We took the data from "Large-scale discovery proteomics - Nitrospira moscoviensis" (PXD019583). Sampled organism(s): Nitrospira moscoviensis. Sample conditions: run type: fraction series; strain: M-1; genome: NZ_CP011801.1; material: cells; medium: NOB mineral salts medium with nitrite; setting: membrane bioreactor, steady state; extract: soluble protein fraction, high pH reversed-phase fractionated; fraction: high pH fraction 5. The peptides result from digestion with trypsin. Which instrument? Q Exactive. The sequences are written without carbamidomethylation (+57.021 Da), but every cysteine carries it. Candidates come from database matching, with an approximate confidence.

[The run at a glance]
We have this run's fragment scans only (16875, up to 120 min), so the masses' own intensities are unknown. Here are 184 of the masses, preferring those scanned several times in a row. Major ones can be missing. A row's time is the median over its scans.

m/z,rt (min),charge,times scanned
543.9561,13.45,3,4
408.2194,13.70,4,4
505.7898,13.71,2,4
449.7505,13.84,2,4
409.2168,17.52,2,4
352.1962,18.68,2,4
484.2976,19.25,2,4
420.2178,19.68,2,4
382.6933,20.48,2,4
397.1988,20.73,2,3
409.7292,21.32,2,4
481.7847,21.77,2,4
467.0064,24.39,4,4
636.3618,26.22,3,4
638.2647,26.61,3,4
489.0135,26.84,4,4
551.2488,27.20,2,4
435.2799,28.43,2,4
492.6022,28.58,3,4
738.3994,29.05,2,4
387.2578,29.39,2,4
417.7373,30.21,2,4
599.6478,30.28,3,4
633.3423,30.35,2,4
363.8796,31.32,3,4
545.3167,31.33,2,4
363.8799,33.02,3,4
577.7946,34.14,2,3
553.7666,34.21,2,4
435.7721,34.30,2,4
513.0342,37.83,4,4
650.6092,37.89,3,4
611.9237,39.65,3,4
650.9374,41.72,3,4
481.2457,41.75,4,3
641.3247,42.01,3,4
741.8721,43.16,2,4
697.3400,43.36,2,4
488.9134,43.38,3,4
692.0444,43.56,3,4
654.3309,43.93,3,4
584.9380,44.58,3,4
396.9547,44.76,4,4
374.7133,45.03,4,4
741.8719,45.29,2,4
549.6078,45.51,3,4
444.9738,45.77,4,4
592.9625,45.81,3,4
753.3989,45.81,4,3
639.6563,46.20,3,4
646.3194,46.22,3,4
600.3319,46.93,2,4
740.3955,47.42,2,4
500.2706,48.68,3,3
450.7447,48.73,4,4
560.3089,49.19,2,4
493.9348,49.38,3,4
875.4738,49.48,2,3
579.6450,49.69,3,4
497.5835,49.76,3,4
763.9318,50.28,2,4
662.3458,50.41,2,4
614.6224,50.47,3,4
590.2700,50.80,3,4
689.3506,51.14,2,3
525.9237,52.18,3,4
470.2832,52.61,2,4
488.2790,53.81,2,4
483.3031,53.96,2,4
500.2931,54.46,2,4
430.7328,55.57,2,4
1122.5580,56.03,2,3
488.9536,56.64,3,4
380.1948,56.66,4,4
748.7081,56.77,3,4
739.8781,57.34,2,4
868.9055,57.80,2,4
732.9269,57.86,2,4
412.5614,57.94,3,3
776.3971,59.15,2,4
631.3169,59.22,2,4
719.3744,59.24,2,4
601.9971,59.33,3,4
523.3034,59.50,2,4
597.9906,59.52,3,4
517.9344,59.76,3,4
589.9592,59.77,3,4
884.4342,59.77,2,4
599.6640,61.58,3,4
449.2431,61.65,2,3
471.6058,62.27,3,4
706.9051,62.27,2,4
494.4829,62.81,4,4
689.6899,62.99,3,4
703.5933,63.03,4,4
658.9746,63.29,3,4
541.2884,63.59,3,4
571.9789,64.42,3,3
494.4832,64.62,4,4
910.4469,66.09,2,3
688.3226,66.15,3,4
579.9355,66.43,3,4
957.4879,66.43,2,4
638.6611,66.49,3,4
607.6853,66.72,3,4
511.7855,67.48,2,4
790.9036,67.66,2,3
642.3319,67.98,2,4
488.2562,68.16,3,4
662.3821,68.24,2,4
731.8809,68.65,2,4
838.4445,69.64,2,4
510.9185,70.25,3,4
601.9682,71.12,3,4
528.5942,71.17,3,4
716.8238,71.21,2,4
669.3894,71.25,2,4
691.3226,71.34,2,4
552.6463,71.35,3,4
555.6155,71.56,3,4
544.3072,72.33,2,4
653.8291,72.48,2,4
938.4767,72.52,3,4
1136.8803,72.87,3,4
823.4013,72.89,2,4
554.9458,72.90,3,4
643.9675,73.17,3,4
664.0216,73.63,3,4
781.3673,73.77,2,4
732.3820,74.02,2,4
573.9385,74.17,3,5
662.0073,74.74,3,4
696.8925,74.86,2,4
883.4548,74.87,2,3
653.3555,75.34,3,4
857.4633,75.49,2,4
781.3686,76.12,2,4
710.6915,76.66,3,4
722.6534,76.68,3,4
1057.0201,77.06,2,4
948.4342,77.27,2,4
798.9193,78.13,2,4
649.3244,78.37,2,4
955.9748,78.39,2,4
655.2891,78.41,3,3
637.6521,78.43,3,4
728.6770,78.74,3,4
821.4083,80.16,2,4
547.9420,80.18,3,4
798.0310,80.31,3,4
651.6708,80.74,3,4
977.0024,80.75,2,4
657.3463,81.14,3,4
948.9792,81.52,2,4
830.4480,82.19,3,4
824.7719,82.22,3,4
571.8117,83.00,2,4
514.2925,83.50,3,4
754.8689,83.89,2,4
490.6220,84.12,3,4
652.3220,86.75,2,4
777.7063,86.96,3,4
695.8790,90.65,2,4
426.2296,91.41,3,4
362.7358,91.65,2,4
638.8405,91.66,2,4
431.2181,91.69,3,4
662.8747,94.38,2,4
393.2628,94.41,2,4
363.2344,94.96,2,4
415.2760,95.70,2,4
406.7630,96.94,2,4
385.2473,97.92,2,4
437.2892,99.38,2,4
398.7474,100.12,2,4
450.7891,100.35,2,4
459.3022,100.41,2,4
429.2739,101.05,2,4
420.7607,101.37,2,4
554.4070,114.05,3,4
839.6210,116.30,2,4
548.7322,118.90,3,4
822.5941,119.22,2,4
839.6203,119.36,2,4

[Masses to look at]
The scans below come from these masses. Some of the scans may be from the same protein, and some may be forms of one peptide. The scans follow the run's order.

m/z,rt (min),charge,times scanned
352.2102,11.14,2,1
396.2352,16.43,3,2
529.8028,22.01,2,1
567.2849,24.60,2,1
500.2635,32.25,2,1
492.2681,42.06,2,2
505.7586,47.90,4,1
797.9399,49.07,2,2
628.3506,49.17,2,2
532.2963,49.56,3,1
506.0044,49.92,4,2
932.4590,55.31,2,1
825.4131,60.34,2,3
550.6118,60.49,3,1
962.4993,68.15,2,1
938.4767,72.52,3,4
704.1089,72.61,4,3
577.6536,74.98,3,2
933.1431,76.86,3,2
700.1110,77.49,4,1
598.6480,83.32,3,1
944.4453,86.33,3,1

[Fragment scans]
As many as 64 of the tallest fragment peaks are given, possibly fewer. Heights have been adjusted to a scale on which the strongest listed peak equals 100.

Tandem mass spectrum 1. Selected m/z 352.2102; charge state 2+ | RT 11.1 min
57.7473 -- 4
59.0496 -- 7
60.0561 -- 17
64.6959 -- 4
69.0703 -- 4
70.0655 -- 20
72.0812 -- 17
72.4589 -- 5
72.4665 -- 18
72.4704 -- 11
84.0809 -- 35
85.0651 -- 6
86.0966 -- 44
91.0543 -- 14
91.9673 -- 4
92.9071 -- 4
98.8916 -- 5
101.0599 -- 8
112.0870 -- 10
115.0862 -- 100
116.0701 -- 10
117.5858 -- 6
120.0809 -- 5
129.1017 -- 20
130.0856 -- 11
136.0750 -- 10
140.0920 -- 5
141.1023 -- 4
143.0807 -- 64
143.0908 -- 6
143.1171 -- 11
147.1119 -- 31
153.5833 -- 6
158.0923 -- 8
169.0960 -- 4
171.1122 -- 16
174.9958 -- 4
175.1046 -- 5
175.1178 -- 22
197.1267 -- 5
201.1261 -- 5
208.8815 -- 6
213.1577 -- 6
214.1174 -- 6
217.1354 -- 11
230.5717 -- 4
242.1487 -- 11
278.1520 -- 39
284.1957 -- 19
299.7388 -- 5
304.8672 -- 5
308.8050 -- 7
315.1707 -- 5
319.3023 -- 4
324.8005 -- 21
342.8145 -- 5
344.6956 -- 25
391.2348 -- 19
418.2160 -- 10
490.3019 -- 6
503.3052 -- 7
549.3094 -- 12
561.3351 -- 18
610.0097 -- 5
Ion assignments: 147.11 (y1), 278.15 (y2), 391.23 (y3), 490.30 (y4), 561.34 (y5), 143.08 (b2), 214.12 (b3), 129.10 (y1-H2O), 130.09 (y1-NH3), 115.09 (a2), 143.12 (int AV-CO), 171.11 (int AV), 213.16 (int VI), 242.15 (int AAV), 284.20 (int AVI), 72.08 (immonium V), 84.08 (immonium K-NH3), 86.10 (immonium L/I)
Possible peptides:
- AAAVIMK	very strong

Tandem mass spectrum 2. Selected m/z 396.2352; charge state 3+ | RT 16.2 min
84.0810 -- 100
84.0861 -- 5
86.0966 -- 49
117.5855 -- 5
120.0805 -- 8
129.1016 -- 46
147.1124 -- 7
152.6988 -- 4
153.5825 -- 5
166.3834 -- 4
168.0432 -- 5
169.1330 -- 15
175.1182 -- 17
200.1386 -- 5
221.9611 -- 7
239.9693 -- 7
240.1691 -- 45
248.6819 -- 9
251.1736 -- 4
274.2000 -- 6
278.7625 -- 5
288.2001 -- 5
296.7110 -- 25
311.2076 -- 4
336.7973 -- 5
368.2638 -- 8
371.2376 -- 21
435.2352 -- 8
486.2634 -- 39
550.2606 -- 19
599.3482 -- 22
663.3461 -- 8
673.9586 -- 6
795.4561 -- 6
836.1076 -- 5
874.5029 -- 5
Ion assignments: 175.12 (y1), 288.20 (y2), 435.24 (y3), 550.26 (y4), 663.35 (y5), 200.14 (b2), 371.24 (y3-CH4SO), 486.26 (y4-CH4SO), 599.35 (y5-CH4SO), 311.21 (b3-NH3), 84.08 (immonium K-NH3), 86.10 (immonium L/I)
Possible peptides:
- KAKPVIDM[Oxidation]IR	very strong

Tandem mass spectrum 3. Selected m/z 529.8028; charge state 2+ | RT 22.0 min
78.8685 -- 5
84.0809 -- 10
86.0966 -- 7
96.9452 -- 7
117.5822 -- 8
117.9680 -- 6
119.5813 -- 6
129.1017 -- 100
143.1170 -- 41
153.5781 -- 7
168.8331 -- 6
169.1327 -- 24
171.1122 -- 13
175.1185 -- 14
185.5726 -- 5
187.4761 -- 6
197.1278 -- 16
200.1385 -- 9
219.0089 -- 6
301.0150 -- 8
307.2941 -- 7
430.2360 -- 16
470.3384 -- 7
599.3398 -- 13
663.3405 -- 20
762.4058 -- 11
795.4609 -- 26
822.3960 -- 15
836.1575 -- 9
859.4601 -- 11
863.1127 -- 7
Ion assignments: 175.12 (y1), 663.34 (y5), 762.41 (y6), 859.46 (y7), 430.24 (y7(2+)), 200.14 (b2), 795.46 (y7-CH4SO), 84.08 (immonium K-NH3), 86.10 (immonium L/I)
Possible peptides:
- AKPVIDM[Oxidation]IR	very strong

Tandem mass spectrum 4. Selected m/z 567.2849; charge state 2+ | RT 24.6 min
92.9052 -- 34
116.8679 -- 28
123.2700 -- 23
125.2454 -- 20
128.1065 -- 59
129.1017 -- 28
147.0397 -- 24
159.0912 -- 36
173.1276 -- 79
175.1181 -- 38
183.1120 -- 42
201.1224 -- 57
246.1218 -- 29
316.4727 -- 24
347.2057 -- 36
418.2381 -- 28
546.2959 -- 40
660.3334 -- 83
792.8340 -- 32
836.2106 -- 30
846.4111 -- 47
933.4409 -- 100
Ion assignments: 175.12 (y1), 347.21 (y3), 418.24 (y4), 546.30 (y5), 660.33 (y6), 846.41 (y7), 933.44 (y8), 201.12 (b2), 183.11 (b2-H2O), 173.13 (a2), 159.09 (immonium W)
Possible peptides:
- VTSWNQAATR	very strong

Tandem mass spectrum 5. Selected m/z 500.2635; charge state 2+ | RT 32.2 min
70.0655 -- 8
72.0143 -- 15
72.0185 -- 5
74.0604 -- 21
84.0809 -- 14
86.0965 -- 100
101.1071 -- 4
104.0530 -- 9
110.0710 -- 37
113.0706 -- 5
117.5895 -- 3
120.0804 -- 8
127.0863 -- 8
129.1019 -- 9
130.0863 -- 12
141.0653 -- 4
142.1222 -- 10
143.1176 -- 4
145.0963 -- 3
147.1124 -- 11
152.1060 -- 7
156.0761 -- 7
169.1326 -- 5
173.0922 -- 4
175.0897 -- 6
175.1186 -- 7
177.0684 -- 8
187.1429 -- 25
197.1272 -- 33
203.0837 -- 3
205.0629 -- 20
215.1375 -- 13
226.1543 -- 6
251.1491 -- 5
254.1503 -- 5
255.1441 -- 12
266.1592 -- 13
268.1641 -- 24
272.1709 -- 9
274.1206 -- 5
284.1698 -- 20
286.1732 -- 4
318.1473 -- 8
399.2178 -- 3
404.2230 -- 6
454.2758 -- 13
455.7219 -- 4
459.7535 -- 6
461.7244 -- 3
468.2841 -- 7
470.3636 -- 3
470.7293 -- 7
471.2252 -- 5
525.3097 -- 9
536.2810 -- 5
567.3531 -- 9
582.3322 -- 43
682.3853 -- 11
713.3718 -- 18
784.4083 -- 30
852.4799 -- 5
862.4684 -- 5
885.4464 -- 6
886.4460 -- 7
Ion assignments: 147.11 (y1), 284.17 (y2), 454.28 (y4), 567.35 (y5), 682.39 (y6), 852.48 (y8), 205.06 (b2), 318.15 (b3), 129.10 (y1-H2O), 130.09 (y1-NH3), 266.16 (y2-H2O), 141.07 (b2-CH4SO), 254.15 (b3-CH4SO), 177.07 (a2), 84.08 (immonium K-NH3), 86.10 (immonium L/I), 101.11 (immonium K), 104.05 (immonium M), 110.07 (immonium H)
Possible peptides:
- M[Oxidation]GLDIGLHK	very strong
Looks chimeric with: LTAMGGPVPR (2+), giving 175.12 (y1), 215.14 (b2), 272.17 (y2), 286.17 (b3), 525.31 (y5), 582.33 (y6), 713.37 (y7), 784.41 (y8)

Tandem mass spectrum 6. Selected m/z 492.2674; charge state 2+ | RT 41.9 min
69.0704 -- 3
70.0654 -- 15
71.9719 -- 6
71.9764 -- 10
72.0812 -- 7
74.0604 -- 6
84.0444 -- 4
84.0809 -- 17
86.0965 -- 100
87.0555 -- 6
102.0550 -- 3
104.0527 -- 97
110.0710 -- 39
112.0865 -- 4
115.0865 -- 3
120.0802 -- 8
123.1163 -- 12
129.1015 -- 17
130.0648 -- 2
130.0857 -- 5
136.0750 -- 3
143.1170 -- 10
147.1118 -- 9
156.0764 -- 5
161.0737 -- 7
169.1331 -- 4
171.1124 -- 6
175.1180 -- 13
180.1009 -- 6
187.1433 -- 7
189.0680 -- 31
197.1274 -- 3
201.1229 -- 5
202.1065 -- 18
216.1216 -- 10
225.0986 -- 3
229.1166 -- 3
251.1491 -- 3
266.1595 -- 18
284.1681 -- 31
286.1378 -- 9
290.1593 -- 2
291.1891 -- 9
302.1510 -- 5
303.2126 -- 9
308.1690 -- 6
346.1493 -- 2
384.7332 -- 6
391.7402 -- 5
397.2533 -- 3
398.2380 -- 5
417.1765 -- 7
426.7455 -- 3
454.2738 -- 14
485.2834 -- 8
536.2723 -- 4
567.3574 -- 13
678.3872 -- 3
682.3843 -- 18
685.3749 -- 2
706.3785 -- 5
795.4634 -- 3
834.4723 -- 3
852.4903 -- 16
Compared with scan 5, this peptide measures about 15.99 Da lighter. Shared peaks include that scan's y1, y2, y4, y5, y6 and y8. Moved by the same mass: that scan's b2 to 189.07, b3 to 302.15.
Ion assignments: 147.11 (y1), 284.17 (y2), 397.25 (y3), 454.27 (y4), 567.36 (y5), 682.38 (y6), 795.46 (y7), 398.24 (y7(2+)), 852.49 (y8), 426.75 (y8(2+)), 189.07 (b2), 302.15 (b3), 417.18 (b4), 129.10 (y1-H2O), 130.09 (y1-NH3), 266.16 (y2-H2O), 834.47 (y8-H2O), 161.07 (a2), 143.12 (int GL-CO), 171.11 (int GL), 201.12 (int LD-CO), 229.12 (int LD), 251.15 (int LH), 286.14 (int GLD), 308.17 (int GLH), 84.08 (immonium K-NH3), 86.10 (immonium L/I), 104.05 (immonium M), 110.07 (immonium H)
Possible peptides:
- MGLDIGLHK	very strong

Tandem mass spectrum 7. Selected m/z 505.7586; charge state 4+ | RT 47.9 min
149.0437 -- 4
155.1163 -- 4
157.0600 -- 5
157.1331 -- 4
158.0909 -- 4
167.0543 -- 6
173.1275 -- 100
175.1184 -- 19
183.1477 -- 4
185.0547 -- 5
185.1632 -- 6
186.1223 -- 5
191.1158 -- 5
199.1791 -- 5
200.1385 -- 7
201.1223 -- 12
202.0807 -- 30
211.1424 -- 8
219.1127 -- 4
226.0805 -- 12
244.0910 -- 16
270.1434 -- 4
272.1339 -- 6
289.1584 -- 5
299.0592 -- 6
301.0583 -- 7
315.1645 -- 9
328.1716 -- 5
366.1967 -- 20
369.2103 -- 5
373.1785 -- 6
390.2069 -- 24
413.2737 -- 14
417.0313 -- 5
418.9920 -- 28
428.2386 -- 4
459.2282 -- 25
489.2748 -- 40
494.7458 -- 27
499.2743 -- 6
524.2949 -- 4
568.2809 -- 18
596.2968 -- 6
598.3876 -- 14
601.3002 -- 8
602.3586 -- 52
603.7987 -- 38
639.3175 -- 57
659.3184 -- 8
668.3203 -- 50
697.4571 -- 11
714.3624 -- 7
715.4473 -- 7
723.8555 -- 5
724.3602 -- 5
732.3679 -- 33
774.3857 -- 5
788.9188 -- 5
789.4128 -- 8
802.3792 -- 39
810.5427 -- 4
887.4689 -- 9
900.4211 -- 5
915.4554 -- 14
Ion assignments: 175.12 (y1), 366.20 (y6(2+)), 459.23 (y8(2+)), 494.75 (y9(2+)), 568.28 (y10(2+)), 603.80 (y11(2+)), 668.32 (y12(2+)), 732.37 (y13(2+)), 201.12 (b2), 158.09 (y1-NH3), 428.24 (y3-NH3), 499.27 (y4-NH3), 714.36 (y6-NH3), 900.42 (y8-NH3), 659.32 (y12-H2O(2+)), 723.86 (y13-NH3(2+)), 173.13 (a2), 191.12 (int AF-CO), 219.11 (int AF), 226.08 (int EN-H2O), 244.09 (int EN), 724.36 (y13-NH3(2+) 13C)
Possible peptides:
- SLENLKEAFAGESQANRR	very strong
Looks chimeric with: RNGPVDYIIVTNR (3+), giving 289.16 (y2), 328.17 (b3), 390.21 (y3), 489.27 (y4), 524.29 (b5), 602.36 (y5), 639.32 (b6), 715.45 (y6), 802.38 (b7)

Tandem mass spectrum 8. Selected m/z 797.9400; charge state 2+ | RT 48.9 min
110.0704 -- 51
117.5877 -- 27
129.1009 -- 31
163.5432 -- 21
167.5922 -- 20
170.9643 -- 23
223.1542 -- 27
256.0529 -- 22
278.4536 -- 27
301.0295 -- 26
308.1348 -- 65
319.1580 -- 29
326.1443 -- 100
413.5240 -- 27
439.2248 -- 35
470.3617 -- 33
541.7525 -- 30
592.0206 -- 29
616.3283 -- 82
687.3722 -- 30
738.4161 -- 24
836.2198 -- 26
Ion assignments: 319.16 (y3), 616.33 (y6), 687.37 (y7), 326.14 (b3), 439.22 (b4), 738.42 (b7), 129.10 (y1-H2O), 308.13 (b3-H2O), 110.07 (immonium H)
Possible peptides:
- TSHITVVVAAPSLDGK	strong

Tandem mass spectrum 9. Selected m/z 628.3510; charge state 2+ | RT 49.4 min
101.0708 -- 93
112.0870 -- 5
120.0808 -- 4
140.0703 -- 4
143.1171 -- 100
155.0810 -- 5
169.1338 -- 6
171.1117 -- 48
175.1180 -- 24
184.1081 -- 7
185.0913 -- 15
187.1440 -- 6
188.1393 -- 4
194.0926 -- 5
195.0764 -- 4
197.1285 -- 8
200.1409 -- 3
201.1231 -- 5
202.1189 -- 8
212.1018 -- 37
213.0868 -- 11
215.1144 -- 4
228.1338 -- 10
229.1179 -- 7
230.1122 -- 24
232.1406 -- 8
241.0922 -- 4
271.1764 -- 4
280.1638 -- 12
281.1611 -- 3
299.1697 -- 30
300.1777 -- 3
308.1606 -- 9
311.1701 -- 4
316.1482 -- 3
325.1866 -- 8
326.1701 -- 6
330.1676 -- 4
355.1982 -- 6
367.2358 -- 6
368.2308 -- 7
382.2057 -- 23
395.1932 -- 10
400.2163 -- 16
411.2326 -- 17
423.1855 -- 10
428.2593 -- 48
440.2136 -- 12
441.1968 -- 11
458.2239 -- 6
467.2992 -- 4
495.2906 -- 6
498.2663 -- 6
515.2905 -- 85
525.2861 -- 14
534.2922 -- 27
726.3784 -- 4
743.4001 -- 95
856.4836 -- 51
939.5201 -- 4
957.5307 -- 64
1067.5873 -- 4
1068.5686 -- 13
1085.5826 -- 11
Ion assignments: 175.12 (y1), 232.14 (y2), 428.26 (y4), 515.29 (y5), 743.40 (y7), 856.48 (y8), 957.53 (y9), 1085.58 (y10), 171.11 (b2), 299.17 (b3), 400.22 (b4), 215.11 (y2-NH3), 411.23 (y4-NH3), 498.27 (y5-NH3), 726.38 (y7-NH3), 939.52 (y9-H2O), 1067.59 (y10-H2O), 1068.57 (y10-NH3), 534.29 (y10-H2O(2+)), 281.16 (b3-H2O), 382.21 (b4-H2O), 495.29 (b5-H2O), 143.12 (a2), 271.18 (a3), 169.13 (int PV-CO), 185.09 (int SP), 197.13 (int PV), 201.12 (int IS), 202.12 (int QT-CO), 212.10 (int QT-H2O), 228.13 (int VQ), 229.12 (int LD), 230.11 (int QT), 316.15 (int DIS), 458.22 (int QTLD), 101.07 (immonium Q), 112.09 (immonium R-NH3)
Possible peptides:
- AVQTLDISPVGR	very strong

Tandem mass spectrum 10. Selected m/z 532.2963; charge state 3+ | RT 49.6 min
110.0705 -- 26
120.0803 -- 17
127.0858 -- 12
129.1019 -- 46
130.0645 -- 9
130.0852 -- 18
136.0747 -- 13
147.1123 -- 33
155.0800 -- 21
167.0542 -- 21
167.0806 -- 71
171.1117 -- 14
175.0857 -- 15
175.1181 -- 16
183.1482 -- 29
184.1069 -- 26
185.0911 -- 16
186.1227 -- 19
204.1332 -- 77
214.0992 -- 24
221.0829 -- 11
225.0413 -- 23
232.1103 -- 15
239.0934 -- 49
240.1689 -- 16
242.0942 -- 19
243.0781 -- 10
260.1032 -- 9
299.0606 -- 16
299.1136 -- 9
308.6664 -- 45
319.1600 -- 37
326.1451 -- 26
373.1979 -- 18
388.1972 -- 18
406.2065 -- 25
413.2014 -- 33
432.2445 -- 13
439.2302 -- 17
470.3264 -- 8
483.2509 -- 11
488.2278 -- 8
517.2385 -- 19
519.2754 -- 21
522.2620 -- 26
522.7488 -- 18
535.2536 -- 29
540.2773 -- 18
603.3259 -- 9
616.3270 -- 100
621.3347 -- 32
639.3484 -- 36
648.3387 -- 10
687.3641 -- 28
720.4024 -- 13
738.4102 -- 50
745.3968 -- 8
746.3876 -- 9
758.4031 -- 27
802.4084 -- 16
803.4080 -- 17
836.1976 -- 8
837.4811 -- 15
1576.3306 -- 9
The same neutral mass as scan 8, in a different charge state. Recurring here: scan 8's b3, b4, b7, y3, y6 and y7.
Ion assignments: 147.11 (y1), 204.13 (y2), 319.16 (y3), 432.24 (y4), 519.28 (y5), 616.33 (y6), 308.67 (y6(2+)), 687.36 (y7), 758.40 (y8), 326.15 (b3), 439.23 (b4), 540.28 (b5), 639.35 (b6), 738.41 (b7), 837.48 (b8), 129.10 (y1-H2O), 130.09 (y1-NH3), 186.12 (y2-H2O), 522.26 (b5-H2O), 621.33 (b6-H2O), 720.40 (b7-H2O), 167.08 (int PS-H2O), 171.11 (int VA), 185.09 (int PS), 413.20 (int PSLD), 110.07 (immonium H)
Possible peptides:
- TSHITVVVAAPSLDGK	very strong

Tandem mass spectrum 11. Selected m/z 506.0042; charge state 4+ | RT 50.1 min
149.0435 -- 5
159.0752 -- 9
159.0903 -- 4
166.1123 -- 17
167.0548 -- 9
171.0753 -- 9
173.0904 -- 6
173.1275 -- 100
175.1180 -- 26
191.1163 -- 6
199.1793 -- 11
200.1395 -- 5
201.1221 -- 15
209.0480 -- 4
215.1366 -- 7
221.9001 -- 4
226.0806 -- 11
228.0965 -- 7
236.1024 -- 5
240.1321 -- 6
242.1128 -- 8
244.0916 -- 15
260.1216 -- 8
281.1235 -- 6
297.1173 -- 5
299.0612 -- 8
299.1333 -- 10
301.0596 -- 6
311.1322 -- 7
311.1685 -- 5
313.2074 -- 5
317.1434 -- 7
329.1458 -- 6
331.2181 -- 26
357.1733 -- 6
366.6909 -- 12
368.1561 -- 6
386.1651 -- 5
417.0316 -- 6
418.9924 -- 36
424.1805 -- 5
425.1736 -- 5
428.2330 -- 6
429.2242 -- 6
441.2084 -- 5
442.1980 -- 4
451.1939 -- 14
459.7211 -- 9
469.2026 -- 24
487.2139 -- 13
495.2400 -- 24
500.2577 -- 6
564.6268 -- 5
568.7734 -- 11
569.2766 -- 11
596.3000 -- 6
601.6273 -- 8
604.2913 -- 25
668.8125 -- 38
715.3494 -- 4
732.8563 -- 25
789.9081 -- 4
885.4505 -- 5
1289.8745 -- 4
Compared with scan 7, this peptide measures about 0.98 Da heavier. The peaks in common include that scan's b2 and y1. Moved by the same mass, divided by the ion's charge: that scan's y6(2+) to 366.69, y8(2+) to 459.72, y9(2+) to 495.24, y10(2+) to 568.77, y11(2+) to 604.29.
Ion assignments: 175.12 (y1), 331.22 (y2), 166.11 (y2(2+)), 366.69 (y6(2+)), 459.72 (y8(2+)), 495.24 (y9(2+)), 568.77 (y10(2+)), 604.29 (y11(2+)), 668.81 (y12(2+)), 732.86 (y13(2+)), 201.12 (b2), 313.21 (y2-H2O), 428.23 (y3-H2O), 500.26 (y4-NH3), 715.35 (y6-NH3), 173.13 (a2), 226.08 (int EN-H2O), 244.09 (int EN), 357.17 (int LEN), 569.28 (y10(2+) 13C)
Possible peptides:
- SLENLKEAFAGESQAN[Deamidated]RR	very strong

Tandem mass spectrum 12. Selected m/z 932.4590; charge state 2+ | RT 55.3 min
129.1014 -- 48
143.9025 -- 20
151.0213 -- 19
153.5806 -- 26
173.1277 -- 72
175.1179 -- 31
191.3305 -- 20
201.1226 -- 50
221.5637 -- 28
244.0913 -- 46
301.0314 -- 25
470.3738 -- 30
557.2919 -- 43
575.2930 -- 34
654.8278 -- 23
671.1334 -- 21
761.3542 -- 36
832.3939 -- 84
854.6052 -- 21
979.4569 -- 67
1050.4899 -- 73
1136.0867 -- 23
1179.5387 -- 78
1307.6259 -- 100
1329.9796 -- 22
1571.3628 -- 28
Ion assignments: 175.12 (y1), 575.29 (y5), 761.35 (y7), 832.39 (y8), 979.46 (y9), 1050.49 (y10), 1179.54 (y11), 1307.63 (y12), 201.12 (b2), 557.29 (b5), 173.13 (a2), 244.09 (int EN)
Possible peptides:
- SLENLKEAFAGESQANR	very strong

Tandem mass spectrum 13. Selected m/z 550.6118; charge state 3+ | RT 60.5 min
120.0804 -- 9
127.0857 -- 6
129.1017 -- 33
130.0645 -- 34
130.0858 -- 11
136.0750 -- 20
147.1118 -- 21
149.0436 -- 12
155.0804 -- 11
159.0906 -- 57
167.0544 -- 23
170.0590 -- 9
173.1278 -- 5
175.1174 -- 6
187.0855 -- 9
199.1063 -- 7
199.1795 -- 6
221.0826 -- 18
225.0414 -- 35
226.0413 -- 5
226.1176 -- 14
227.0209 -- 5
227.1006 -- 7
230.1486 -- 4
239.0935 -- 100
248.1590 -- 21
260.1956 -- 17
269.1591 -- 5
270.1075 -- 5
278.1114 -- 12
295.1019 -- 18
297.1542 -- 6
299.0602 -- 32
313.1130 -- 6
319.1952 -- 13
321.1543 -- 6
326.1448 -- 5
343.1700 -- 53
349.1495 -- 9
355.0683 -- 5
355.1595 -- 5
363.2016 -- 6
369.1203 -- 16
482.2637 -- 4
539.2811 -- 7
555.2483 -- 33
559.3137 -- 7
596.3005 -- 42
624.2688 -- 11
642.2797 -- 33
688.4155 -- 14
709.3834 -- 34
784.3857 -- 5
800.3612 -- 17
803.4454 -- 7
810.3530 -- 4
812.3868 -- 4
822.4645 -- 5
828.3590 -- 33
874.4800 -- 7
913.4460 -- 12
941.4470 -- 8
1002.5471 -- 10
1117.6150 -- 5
Ion assignments: 147.11 (y1), 248.16 (y2), 319.20 (y3), 539.28 (y5), 596.30 (y6), 709.38 (y7), 822.46 (y8), 343.17 (b3), 555.25 (b5), 642.28 (b6), 828.36 (b7), 941.45 (b8), 129.10 (y1-H2O), 130.09 (y1-NH3), 230.15 (y2-H2O), 326.14 (b3-NH3), 624.27 (b6-H2O), 810.35 (b7-H2O), 800.36 (a7), 913.45 (a8), 278.11 (int GGY), 349.15 (int GGYA), 136.08 (immonium Y), 159.09 (immonium W)
Possible peptides:
- RADPDSWIIGGYATK	very strong

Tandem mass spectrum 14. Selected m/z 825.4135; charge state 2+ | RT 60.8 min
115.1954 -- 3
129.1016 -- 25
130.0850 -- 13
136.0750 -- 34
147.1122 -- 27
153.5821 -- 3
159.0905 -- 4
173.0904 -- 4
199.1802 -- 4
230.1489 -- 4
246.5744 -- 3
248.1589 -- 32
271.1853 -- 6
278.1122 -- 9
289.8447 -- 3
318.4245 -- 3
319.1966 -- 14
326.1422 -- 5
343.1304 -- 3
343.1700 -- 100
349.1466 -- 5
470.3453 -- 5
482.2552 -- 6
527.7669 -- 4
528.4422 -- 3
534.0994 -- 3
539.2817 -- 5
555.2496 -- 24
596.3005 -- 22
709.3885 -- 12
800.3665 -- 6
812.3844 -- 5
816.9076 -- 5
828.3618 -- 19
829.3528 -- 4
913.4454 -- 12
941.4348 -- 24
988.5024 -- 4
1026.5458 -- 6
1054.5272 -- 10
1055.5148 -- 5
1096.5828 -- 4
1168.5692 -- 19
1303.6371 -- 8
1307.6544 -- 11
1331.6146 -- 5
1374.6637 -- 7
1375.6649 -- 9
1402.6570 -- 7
The same neutral mass as scan 13, at another charge and at about the same time. The peaks in common include scan 13's b7, b8, y1, y2, y3, y5, y6 and y7.
Ion assignments: 147.11 (y1), 248.16 (y2), 319.20 (y3), 482.26 (y4), 539.28 (y5), 596.30 (y6), 709.39 (y7), 1307.65 (y12), 343.17 (b3), 555.25 (b5), 828.36 (b7), 941.43 (b8), 1054.53 (b9), 527.77 (b9(2+)), 1168.57 (b11), 1402.66 (b13), 129.10 (y1-H2O), 130.09 (y1-NH3), 230.15 (y2-H2O), 326.14 (b3-NH3), 800.37 (a7), 913.45 (a8), 816.91 (precursor-NH3(2+)), 173.09 (int AT), 278.11 (int GGY), 349.15 (int GGYA), 136.08 (immonium Y), 159.09 (immonium W)
Possible peptides:
- RADPDSWIIGGYATK	very strong

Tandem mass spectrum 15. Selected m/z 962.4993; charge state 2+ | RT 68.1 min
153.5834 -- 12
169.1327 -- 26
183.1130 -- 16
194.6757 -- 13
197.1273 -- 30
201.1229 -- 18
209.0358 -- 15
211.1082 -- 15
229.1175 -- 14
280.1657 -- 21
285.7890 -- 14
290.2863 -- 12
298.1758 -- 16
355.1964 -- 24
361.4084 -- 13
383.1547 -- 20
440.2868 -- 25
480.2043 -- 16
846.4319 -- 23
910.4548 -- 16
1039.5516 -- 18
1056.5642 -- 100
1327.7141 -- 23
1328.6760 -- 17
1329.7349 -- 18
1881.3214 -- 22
Ion assignments: 846.43 (y8), 1056.56 (y10), 1327.71 (y13), 229.12 (b2), 1039.55 (y10-NH3), 211.11 (b2-H2O), 383.15 (b4-H2O), 480.20 (b5-H2O), 201.12 (a2), 169.13 (int PV-CO), 197.13 (int PV), 280.17 (int PVT-H2O), 298.18 (int PVT), 355.20 (int PVTG)
Possible peptides:
- EVGDPVTGIPIGNTEANLK	weak

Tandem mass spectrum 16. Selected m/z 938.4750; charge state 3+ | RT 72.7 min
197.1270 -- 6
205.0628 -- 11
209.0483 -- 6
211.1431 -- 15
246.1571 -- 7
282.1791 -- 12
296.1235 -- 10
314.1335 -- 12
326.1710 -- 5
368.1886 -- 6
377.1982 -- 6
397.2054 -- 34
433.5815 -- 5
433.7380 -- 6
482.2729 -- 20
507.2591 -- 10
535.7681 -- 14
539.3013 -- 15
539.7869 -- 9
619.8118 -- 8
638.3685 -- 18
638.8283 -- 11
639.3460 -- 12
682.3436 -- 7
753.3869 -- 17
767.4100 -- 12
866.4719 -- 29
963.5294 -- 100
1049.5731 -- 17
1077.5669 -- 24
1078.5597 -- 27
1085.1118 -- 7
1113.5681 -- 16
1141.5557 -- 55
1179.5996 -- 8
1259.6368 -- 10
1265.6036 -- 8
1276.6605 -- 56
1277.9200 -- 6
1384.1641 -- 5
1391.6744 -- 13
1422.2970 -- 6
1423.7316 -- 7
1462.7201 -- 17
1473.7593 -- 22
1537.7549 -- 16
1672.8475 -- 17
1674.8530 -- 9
Ion assignments: 246.16 (y2), 539.30 (y5), 638.37 (y6), 767.41 (y7), 963.53 (y9), 482.27 (y9(2+)), 1078.56 (y10), 539.79 (y10(2+)), 1179.60 (y11), 1276.66 (y12), 638.83 (y12(2+)), 1391.67 (y13), 1462.72 (y14), 1672.85 (y16), 682.34 (b6), 753.39 (b7), 377.20 (b7(2+)), 866.47 (b8), 433.74 (b8(2+)), 507.26 (b9(2+)), 535.77 (b10(2+)), 1141.56 (b11), 619.81 (b12(2+)), 1537.75 (b15), 1259.64 (y12-NH3), 368.19 (b7-H2O(2+)), 1077.57 (b11-CH4SO), 1473.76 (b15-CH4SO), 1113.57 (a11), 197.13 (int PV), 205.06 (int M[Oxidation]G), 211.14 (int PI), 282.18 (int API), 296.12 (int DPT-H2O), 314.13 (int DPT), 326.17 (int PVE), 397.21 (int GPIE)
Possible peptides:
- RGPIEEALM[Oxidation]GAPIADPTDPVEVGHVAR	very strong

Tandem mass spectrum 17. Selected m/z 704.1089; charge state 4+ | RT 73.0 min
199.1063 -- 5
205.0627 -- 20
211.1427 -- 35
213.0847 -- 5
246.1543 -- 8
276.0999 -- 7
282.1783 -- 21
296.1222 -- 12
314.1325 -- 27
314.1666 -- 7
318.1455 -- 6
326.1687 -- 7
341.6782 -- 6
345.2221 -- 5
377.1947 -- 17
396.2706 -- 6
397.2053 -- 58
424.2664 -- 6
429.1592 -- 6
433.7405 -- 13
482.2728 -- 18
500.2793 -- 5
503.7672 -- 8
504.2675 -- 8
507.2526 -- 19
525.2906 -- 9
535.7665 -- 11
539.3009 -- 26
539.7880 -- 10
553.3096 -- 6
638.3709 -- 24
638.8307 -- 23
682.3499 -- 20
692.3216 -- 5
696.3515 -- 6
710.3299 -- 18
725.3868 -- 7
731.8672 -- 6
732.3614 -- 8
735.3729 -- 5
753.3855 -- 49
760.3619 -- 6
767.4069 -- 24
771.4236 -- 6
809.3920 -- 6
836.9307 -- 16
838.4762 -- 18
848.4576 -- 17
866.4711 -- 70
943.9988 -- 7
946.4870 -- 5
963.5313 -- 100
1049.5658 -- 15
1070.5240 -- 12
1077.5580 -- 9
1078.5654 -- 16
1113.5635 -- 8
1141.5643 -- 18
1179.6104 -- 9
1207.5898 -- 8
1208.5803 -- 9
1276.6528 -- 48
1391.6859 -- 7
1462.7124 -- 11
The same neutral mass as scan 16, in a different charge state and at about the same time. The peaks in common include scan 16's y9(2+), y10, y10(2+), y11, y12, y12(2+), y13 and y14.
Ion assignments: 246.15 (y2), 345.22 (y3), 539.30 (y5), 638.37 (y6), 767.41 (y7), 963.53 (y9), 482.27 (y9(2+)), 1078.57 (y10), 539.79 (y10(2+)), 1179.61 (y11), 1276.65 (y12), 638.83 (y12(2+)), 1391.69 (y13), 696.35 (y13(2+)), 1462.71 (y14), 731.87 (y14(2+)), 836.93 (y16(2+)), 424.27 (b4), 553.31 (b5), 682.35 (b6), 341.68 (b6(2+)), 753.39 (b7), 377.19 (b7(2+)), 866.47 (b8), 433.74 (b8(2+)), 507.25 (b9(2+)), 1070.52 (b10), 535.77 (b10(2+)), 1141.56 (b11), 735.37 (b7-H2O), 848.46 (b8-H2O), 1077.56 (b11-CH4SO), 809.39 (b16-NH3(2+)), 396.27 (a4), 725.39 (a7), 838.48 (a8), 1113.56 (a11), 199.11 (int PT), 205.06 (int M[Oxidation]G), 211.14 (int PI), 213.08 (int DP), 276.10 (int M[Oxidation]GA), 282.18 (int API), 296.12 (int DPT-H2O), 314.13 (int DPT), 318.15 (int LM[Oxidation]G), 326.17 (int PVE), 397.21 (int GPIE), 429.16 (int DPTD)
Possible peptides:
- RGPIEEALM[Oxidation]GAPIADPTDPVEVGHVAR	very strong

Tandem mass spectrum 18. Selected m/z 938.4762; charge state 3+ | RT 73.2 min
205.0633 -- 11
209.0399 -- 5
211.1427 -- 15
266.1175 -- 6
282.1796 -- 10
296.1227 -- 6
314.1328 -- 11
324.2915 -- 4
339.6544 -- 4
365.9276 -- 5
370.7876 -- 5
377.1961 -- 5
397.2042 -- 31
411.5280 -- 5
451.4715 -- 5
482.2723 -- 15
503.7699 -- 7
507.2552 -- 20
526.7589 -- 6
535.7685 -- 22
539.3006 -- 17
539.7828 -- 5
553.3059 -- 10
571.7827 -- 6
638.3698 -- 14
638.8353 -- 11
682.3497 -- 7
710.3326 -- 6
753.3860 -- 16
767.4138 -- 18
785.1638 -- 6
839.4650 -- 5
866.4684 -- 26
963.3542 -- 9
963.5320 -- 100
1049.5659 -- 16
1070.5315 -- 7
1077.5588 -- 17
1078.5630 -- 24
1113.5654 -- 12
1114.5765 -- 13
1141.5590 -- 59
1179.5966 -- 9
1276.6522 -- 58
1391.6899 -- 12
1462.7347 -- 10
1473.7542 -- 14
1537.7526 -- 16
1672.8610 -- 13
Same neutral mass as scan 17, in a different charge state and at about the same time. The peaks in common include that scan's y9(2+), y10, y10(2+), y11, y12, y12(2+), y13 and y14.
Ion assignments: 539.30 (y5), 638.37 (y6), 767.41 (y7), 963.53 (y9), 482.27 (y9(2+)), 1078.56 (y10), 539.78 (y10(2+)), 1179.60 (y11), 1276.65 (y12), 638.84 (y12(2+)), 1391.69 (y13), 1462.73 (y14), 1672.86 (y16), 553.31 (b5), 682.35 (b6), 753.39 (b7), 377.20 (b7(2+)), 866.47 (b8), 507.26 (b9(2+)), 1070.53 (b10), 535.77 (b10(2+)), 1141.56 (b11), 1537.75 (b15), 526.76 (b10-H2O(2+)), 1077.56 (b11-CH4SO), 1473.75 (b15-CH4SO), 1113.57 (a11), 205.06 (int M[Oxidation]G), 211.14 (int PI), 282.18 (int API), 296.12 (int DPT-H2O), 314.13 (int DPT), 397.20 (int GPIE), 1114.58 (a11 13C)
Possible peptides:
- RGPIEEALM[Oxidation]GAPIADPTDPVEVGHVAR	very strong

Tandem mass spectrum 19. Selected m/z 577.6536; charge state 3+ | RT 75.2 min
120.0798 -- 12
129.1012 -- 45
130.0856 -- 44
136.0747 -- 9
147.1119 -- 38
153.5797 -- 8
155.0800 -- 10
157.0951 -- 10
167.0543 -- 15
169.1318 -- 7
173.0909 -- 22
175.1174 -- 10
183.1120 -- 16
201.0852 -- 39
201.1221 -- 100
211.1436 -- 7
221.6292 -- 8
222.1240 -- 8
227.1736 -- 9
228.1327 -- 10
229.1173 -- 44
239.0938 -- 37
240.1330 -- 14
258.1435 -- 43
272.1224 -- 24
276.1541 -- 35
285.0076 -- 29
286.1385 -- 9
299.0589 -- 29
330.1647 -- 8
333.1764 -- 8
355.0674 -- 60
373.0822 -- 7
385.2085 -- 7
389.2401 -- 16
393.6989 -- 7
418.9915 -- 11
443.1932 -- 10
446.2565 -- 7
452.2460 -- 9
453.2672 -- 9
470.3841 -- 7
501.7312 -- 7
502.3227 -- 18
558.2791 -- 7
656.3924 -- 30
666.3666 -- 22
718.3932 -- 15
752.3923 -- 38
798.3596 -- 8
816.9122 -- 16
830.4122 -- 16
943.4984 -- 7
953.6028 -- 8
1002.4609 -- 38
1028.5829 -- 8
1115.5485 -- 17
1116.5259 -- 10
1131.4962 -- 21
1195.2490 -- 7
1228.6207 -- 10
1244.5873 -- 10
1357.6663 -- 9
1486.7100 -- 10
Ion assignments: no ion series assigned
Possible peptides: not identified

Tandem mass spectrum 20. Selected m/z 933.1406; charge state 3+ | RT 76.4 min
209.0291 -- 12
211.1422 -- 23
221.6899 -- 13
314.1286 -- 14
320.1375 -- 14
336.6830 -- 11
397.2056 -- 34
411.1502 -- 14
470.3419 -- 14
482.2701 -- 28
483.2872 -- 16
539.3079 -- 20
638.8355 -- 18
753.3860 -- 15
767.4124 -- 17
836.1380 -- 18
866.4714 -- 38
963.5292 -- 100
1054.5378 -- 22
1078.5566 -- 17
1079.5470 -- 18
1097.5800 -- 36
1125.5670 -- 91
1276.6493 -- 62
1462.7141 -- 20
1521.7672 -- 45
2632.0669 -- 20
Relative to scan 16, this peptide measures about 16.00 Da lighter. Recurring here: scan 16's y5, y7, y9, y9(2+), y10, y12, y12(2+) and y14. Moved by the same mass: scan 16's b11 to 1125.57, b15 to 1521.77.
Ion assignments: 539.31 (y5), 767.41 (y7), 963.53 (y9), 482.27 (y9(2+)), 1078.56 (y10), 1276.65 (y12), 638.84 (y12(2+)), 1462.71 (y14), 753.39 (b7), 866.47 (b8), 1054.54 (b10), 1125.57 (b11), 1521.77 (b15), 1097.58 (a11), 211.14 (int PI), 397.21 (int GPIE)
Possible peptides:
- RGPIEEALMGAPIADPTDPVEVGHVAR	strong

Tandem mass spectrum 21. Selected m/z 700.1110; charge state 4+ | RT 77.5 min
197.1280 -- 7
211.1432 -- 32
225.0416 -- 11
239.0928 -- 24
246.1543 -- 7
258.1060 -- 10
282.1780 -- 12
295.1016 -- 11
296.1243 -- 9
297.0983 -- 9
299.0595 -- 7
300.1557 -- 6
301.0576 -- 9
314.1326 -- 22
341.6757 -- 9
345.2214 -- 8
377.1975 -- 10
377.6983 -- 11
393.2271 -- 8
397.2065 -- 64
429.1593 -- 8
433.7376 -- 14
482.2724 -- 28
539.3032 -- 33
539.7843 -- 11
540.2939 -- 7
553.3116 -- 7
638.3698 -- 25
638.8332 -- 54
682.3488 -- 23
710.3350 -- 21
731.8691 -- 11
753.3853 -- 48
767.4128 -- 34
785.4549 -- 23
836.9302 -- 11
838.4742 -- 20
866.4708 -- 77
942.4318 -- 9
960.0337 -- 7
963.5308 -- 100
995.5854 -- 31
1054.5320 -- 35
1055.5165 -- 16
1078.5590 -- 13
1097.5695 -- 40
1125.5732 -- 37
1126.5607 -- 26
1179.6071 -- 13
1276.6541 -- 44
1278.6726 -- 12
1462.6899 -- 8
Same neutral mass as scan 20, in a different charge state. Recurring here: scan 20's b11, y5, y7, y9, y9(2+), y10, y12 and y12(2+).
Ion assignments: 246.15 (y2), 345.22 (y3), 539.30 (y5), 638.37 (y6), 767.41 (y7), 963.53 (y9), 482.27 (y9(2+)), 1078.56 (y10), 539.78 (y10(2+)), 1179.61 (y11), 1276.65 (y12), 638.83 (y12(2+)), 731.87 (y14(2+)), 836.93 (y16(2+)), 553.31 (b5), 682.35 (b6), 341.68 (b6(2+)), 753.39 (b7), 377.20 (b7(2+)), 866.47 (b8), 433.74 (b8(2+)), 1054.53 (b10), 1125.57 (b11), 838.47 (a8), 1097.57 (a11), 197.13 (int PV), 211.14 (int PI), 282.18 (int API), 296.12 (int DPT-H2O), 300.16 (int IAD), 314.13 (int DPT), 397.21 (int GPIE), 429.16 (int DPTD)
Possible peptides:
- RGPIEEALMGAPIADPTDPVEVGHVAR	very strong

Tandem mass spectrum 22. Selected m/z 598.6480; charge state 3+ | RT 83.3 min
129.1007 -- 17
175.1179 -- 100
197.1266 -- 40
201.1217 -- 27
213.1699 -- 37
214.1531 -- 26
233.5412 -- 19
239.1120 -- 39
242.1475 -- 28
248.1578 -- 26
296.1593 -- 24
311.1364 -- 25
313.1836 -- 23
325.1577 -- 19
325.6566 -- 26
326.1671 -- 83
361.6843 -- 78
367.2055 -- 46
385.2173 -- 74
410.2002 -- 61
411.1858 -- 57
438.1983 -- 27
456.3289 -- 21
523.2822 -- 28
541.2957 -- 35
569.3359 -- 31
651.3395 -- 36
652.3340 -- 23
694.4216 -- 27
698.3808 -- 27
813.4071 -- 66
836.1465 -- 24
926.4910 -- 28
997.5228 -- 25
Ion assignments: 248.16 (y2), 385.22 (y3), 569.34 (y5), 698.38 (y6), 813.41 (y7), 926.49 (y8), 997.52 (y9), 242.15 (b2), 313.18 (b3), 541.30 (b5), 129.10 (y1-H2O), 367.21 (y3-H2O), 296.16 (b3-NH3), 410.20 (b4-H2O), 411.19 (b4-NH3), 523.28 (b5-H2O), 651.34 (b6-H2O), 652.33 (b6-NH3), 214.15 (a2), 239.11 (int HT)
Possible peptides:
- QLADLQQALDEAIHTK	very strong

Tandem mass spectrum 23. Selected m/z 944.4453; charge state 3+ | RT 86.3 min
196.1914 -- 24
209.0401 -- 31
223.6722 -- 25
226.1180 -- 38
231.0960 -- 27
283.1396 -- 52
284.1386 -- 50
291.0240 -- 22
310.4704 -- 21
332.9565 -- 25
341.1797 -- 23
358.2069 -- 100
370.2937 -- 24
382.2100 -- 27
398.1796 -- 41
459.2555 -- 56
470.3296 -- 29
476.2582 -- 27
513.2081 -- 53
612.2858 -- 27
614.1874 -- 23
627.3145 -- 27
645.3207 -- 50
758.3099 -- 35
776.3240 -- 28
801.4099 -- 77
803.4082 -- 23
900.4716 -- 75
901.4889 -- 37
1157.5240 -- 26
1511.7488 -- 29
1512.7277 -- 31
Ion assignments: 358.21 (y3), 459.26 (y4), 645.32 (y6), 801.41 (y8), 900.47 (y9), 1511.75 (y14), 231.10 (b2), 776.32 (b7), 1157.52 (b11), 341.18 (y3-NH3), 627.31 (y6-H2O), 758.31 (b7-H2O), 226.12 (int PQ), 283.14 (int GPQ), 284.14 (int PW), 382.21 (int GPQV), 398.18 (int PWN), 513.21 (int PWND)
Possible peptides:
- TESGCQIGPQVYPWNDVVGVGETPNK	strong

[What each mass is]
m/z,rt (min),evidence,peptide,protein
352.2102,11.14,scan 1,AAAVIMK,Putative NiFe hydrogenase large subunit (A0A088NAA0)
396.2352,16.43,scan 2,KAKPVIDM[Oxidation]IR,rplV
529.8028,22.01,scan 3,AKPVIDM[Oxidation]IR,rplV
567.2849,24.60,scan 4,VTSWNQAATR,histidine kinase (A0A0K2G7X2)
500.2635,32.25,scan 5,M[Oxidation]GLDIGLHK,Putative NiFe hydrogenase large subunit (A0A088NAA0)
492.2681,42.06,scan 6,MGLDIGLHK,Putative NiFe hydrogenase large subunit (A0A088NAA0)
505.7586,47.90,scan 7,SLENLKEAFAGESQANRR,rbr
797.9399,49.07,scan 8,TSHITVVVAAPSLDGK,rplV
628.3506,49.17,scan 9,AVQTLDISPVGR,Putative NiFe hydrogenase large subunit (A0A088NAA0)
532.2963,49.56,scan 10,TSHITVVVAAPSLDGK,rplV
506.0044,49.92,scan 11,SLENLKEAFAGESQAN[Deamidated]RR,rbr
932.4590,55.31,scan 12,SLENLKEAFAGESQANR,rbr
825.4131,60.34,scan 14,RADPDSWIIGGYATK,Uncharacterized protein (A0A0K2GB78)
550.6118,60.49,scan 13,RADPDSWIIGGYATK,Uncharacterized protein (A0A0K2GB78)
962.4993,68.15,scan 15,EVGDPVTGIPIGNTEANLK (uncertain),"rbr, if the peptide is right"
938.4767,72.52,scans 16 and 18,RGPIEEALM[Oxidation]GAPIADPTDPVEVGHVAR,Putative NiFe hydrogenase large subunit (A0A088NAA0)
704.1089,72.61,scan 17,RGPIEEALM[Oxidation]GAPIADPTDPVEVGHVAR,Putative NiFe hydrogenase large subunit (A0A088NAA0)
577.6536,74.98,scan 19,unknown,-
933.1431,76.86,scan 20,RGPIEEALMGAPIADPTDPVEVGHVAR,Putative NiFe hydrogenase large subunit (A0A088NAA0)
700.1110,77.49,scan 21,RGPIEEALMGAPIADPTDPVEVGHVAR,Putative NiFe hydrogenase large subunit (A0A088NAA0)
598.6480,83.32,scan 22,QLADLQQALDEAIHTK,histidine kinase (A0A0K2G7X2)
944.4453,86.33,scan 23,TESGCQIGPQVYPWNDVVGVGETPNK,Uncharacterized protein (A0A0K2G6Q0)

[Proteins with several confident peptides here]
- Scans 1, 5, 6, 9, 16, 17, 18, 20 and 21: 4 peptides of Putative NiFe hydrogenase large subunit (NITMOv2_1640, A0A088NAA0). These scans cover residues 2-13, 241-249, 278-284 and 478-504 of its 531 residues.
- Scans 2, 3, 8 and 10: 3 peptides of Large ribosomal subunit protein uL22 (rplV, A0A0K2G9U8). These scans cover residues 17-26 and 101-116 of its 118 residues.
- Scans 4 and 22: 2 peptides of histidine kinase (NITMOv2_0513, A0A0K2G7X2). These scans cover residues 21-36 and 346-355 of its 889 residues.
- Scans 7, 11 and 12: 2 peptides of Rubrerythrin (rbr, A0A0K2GF07). These scans cover residues 10-27 of its 141 residues. Scan 15 may belong here too.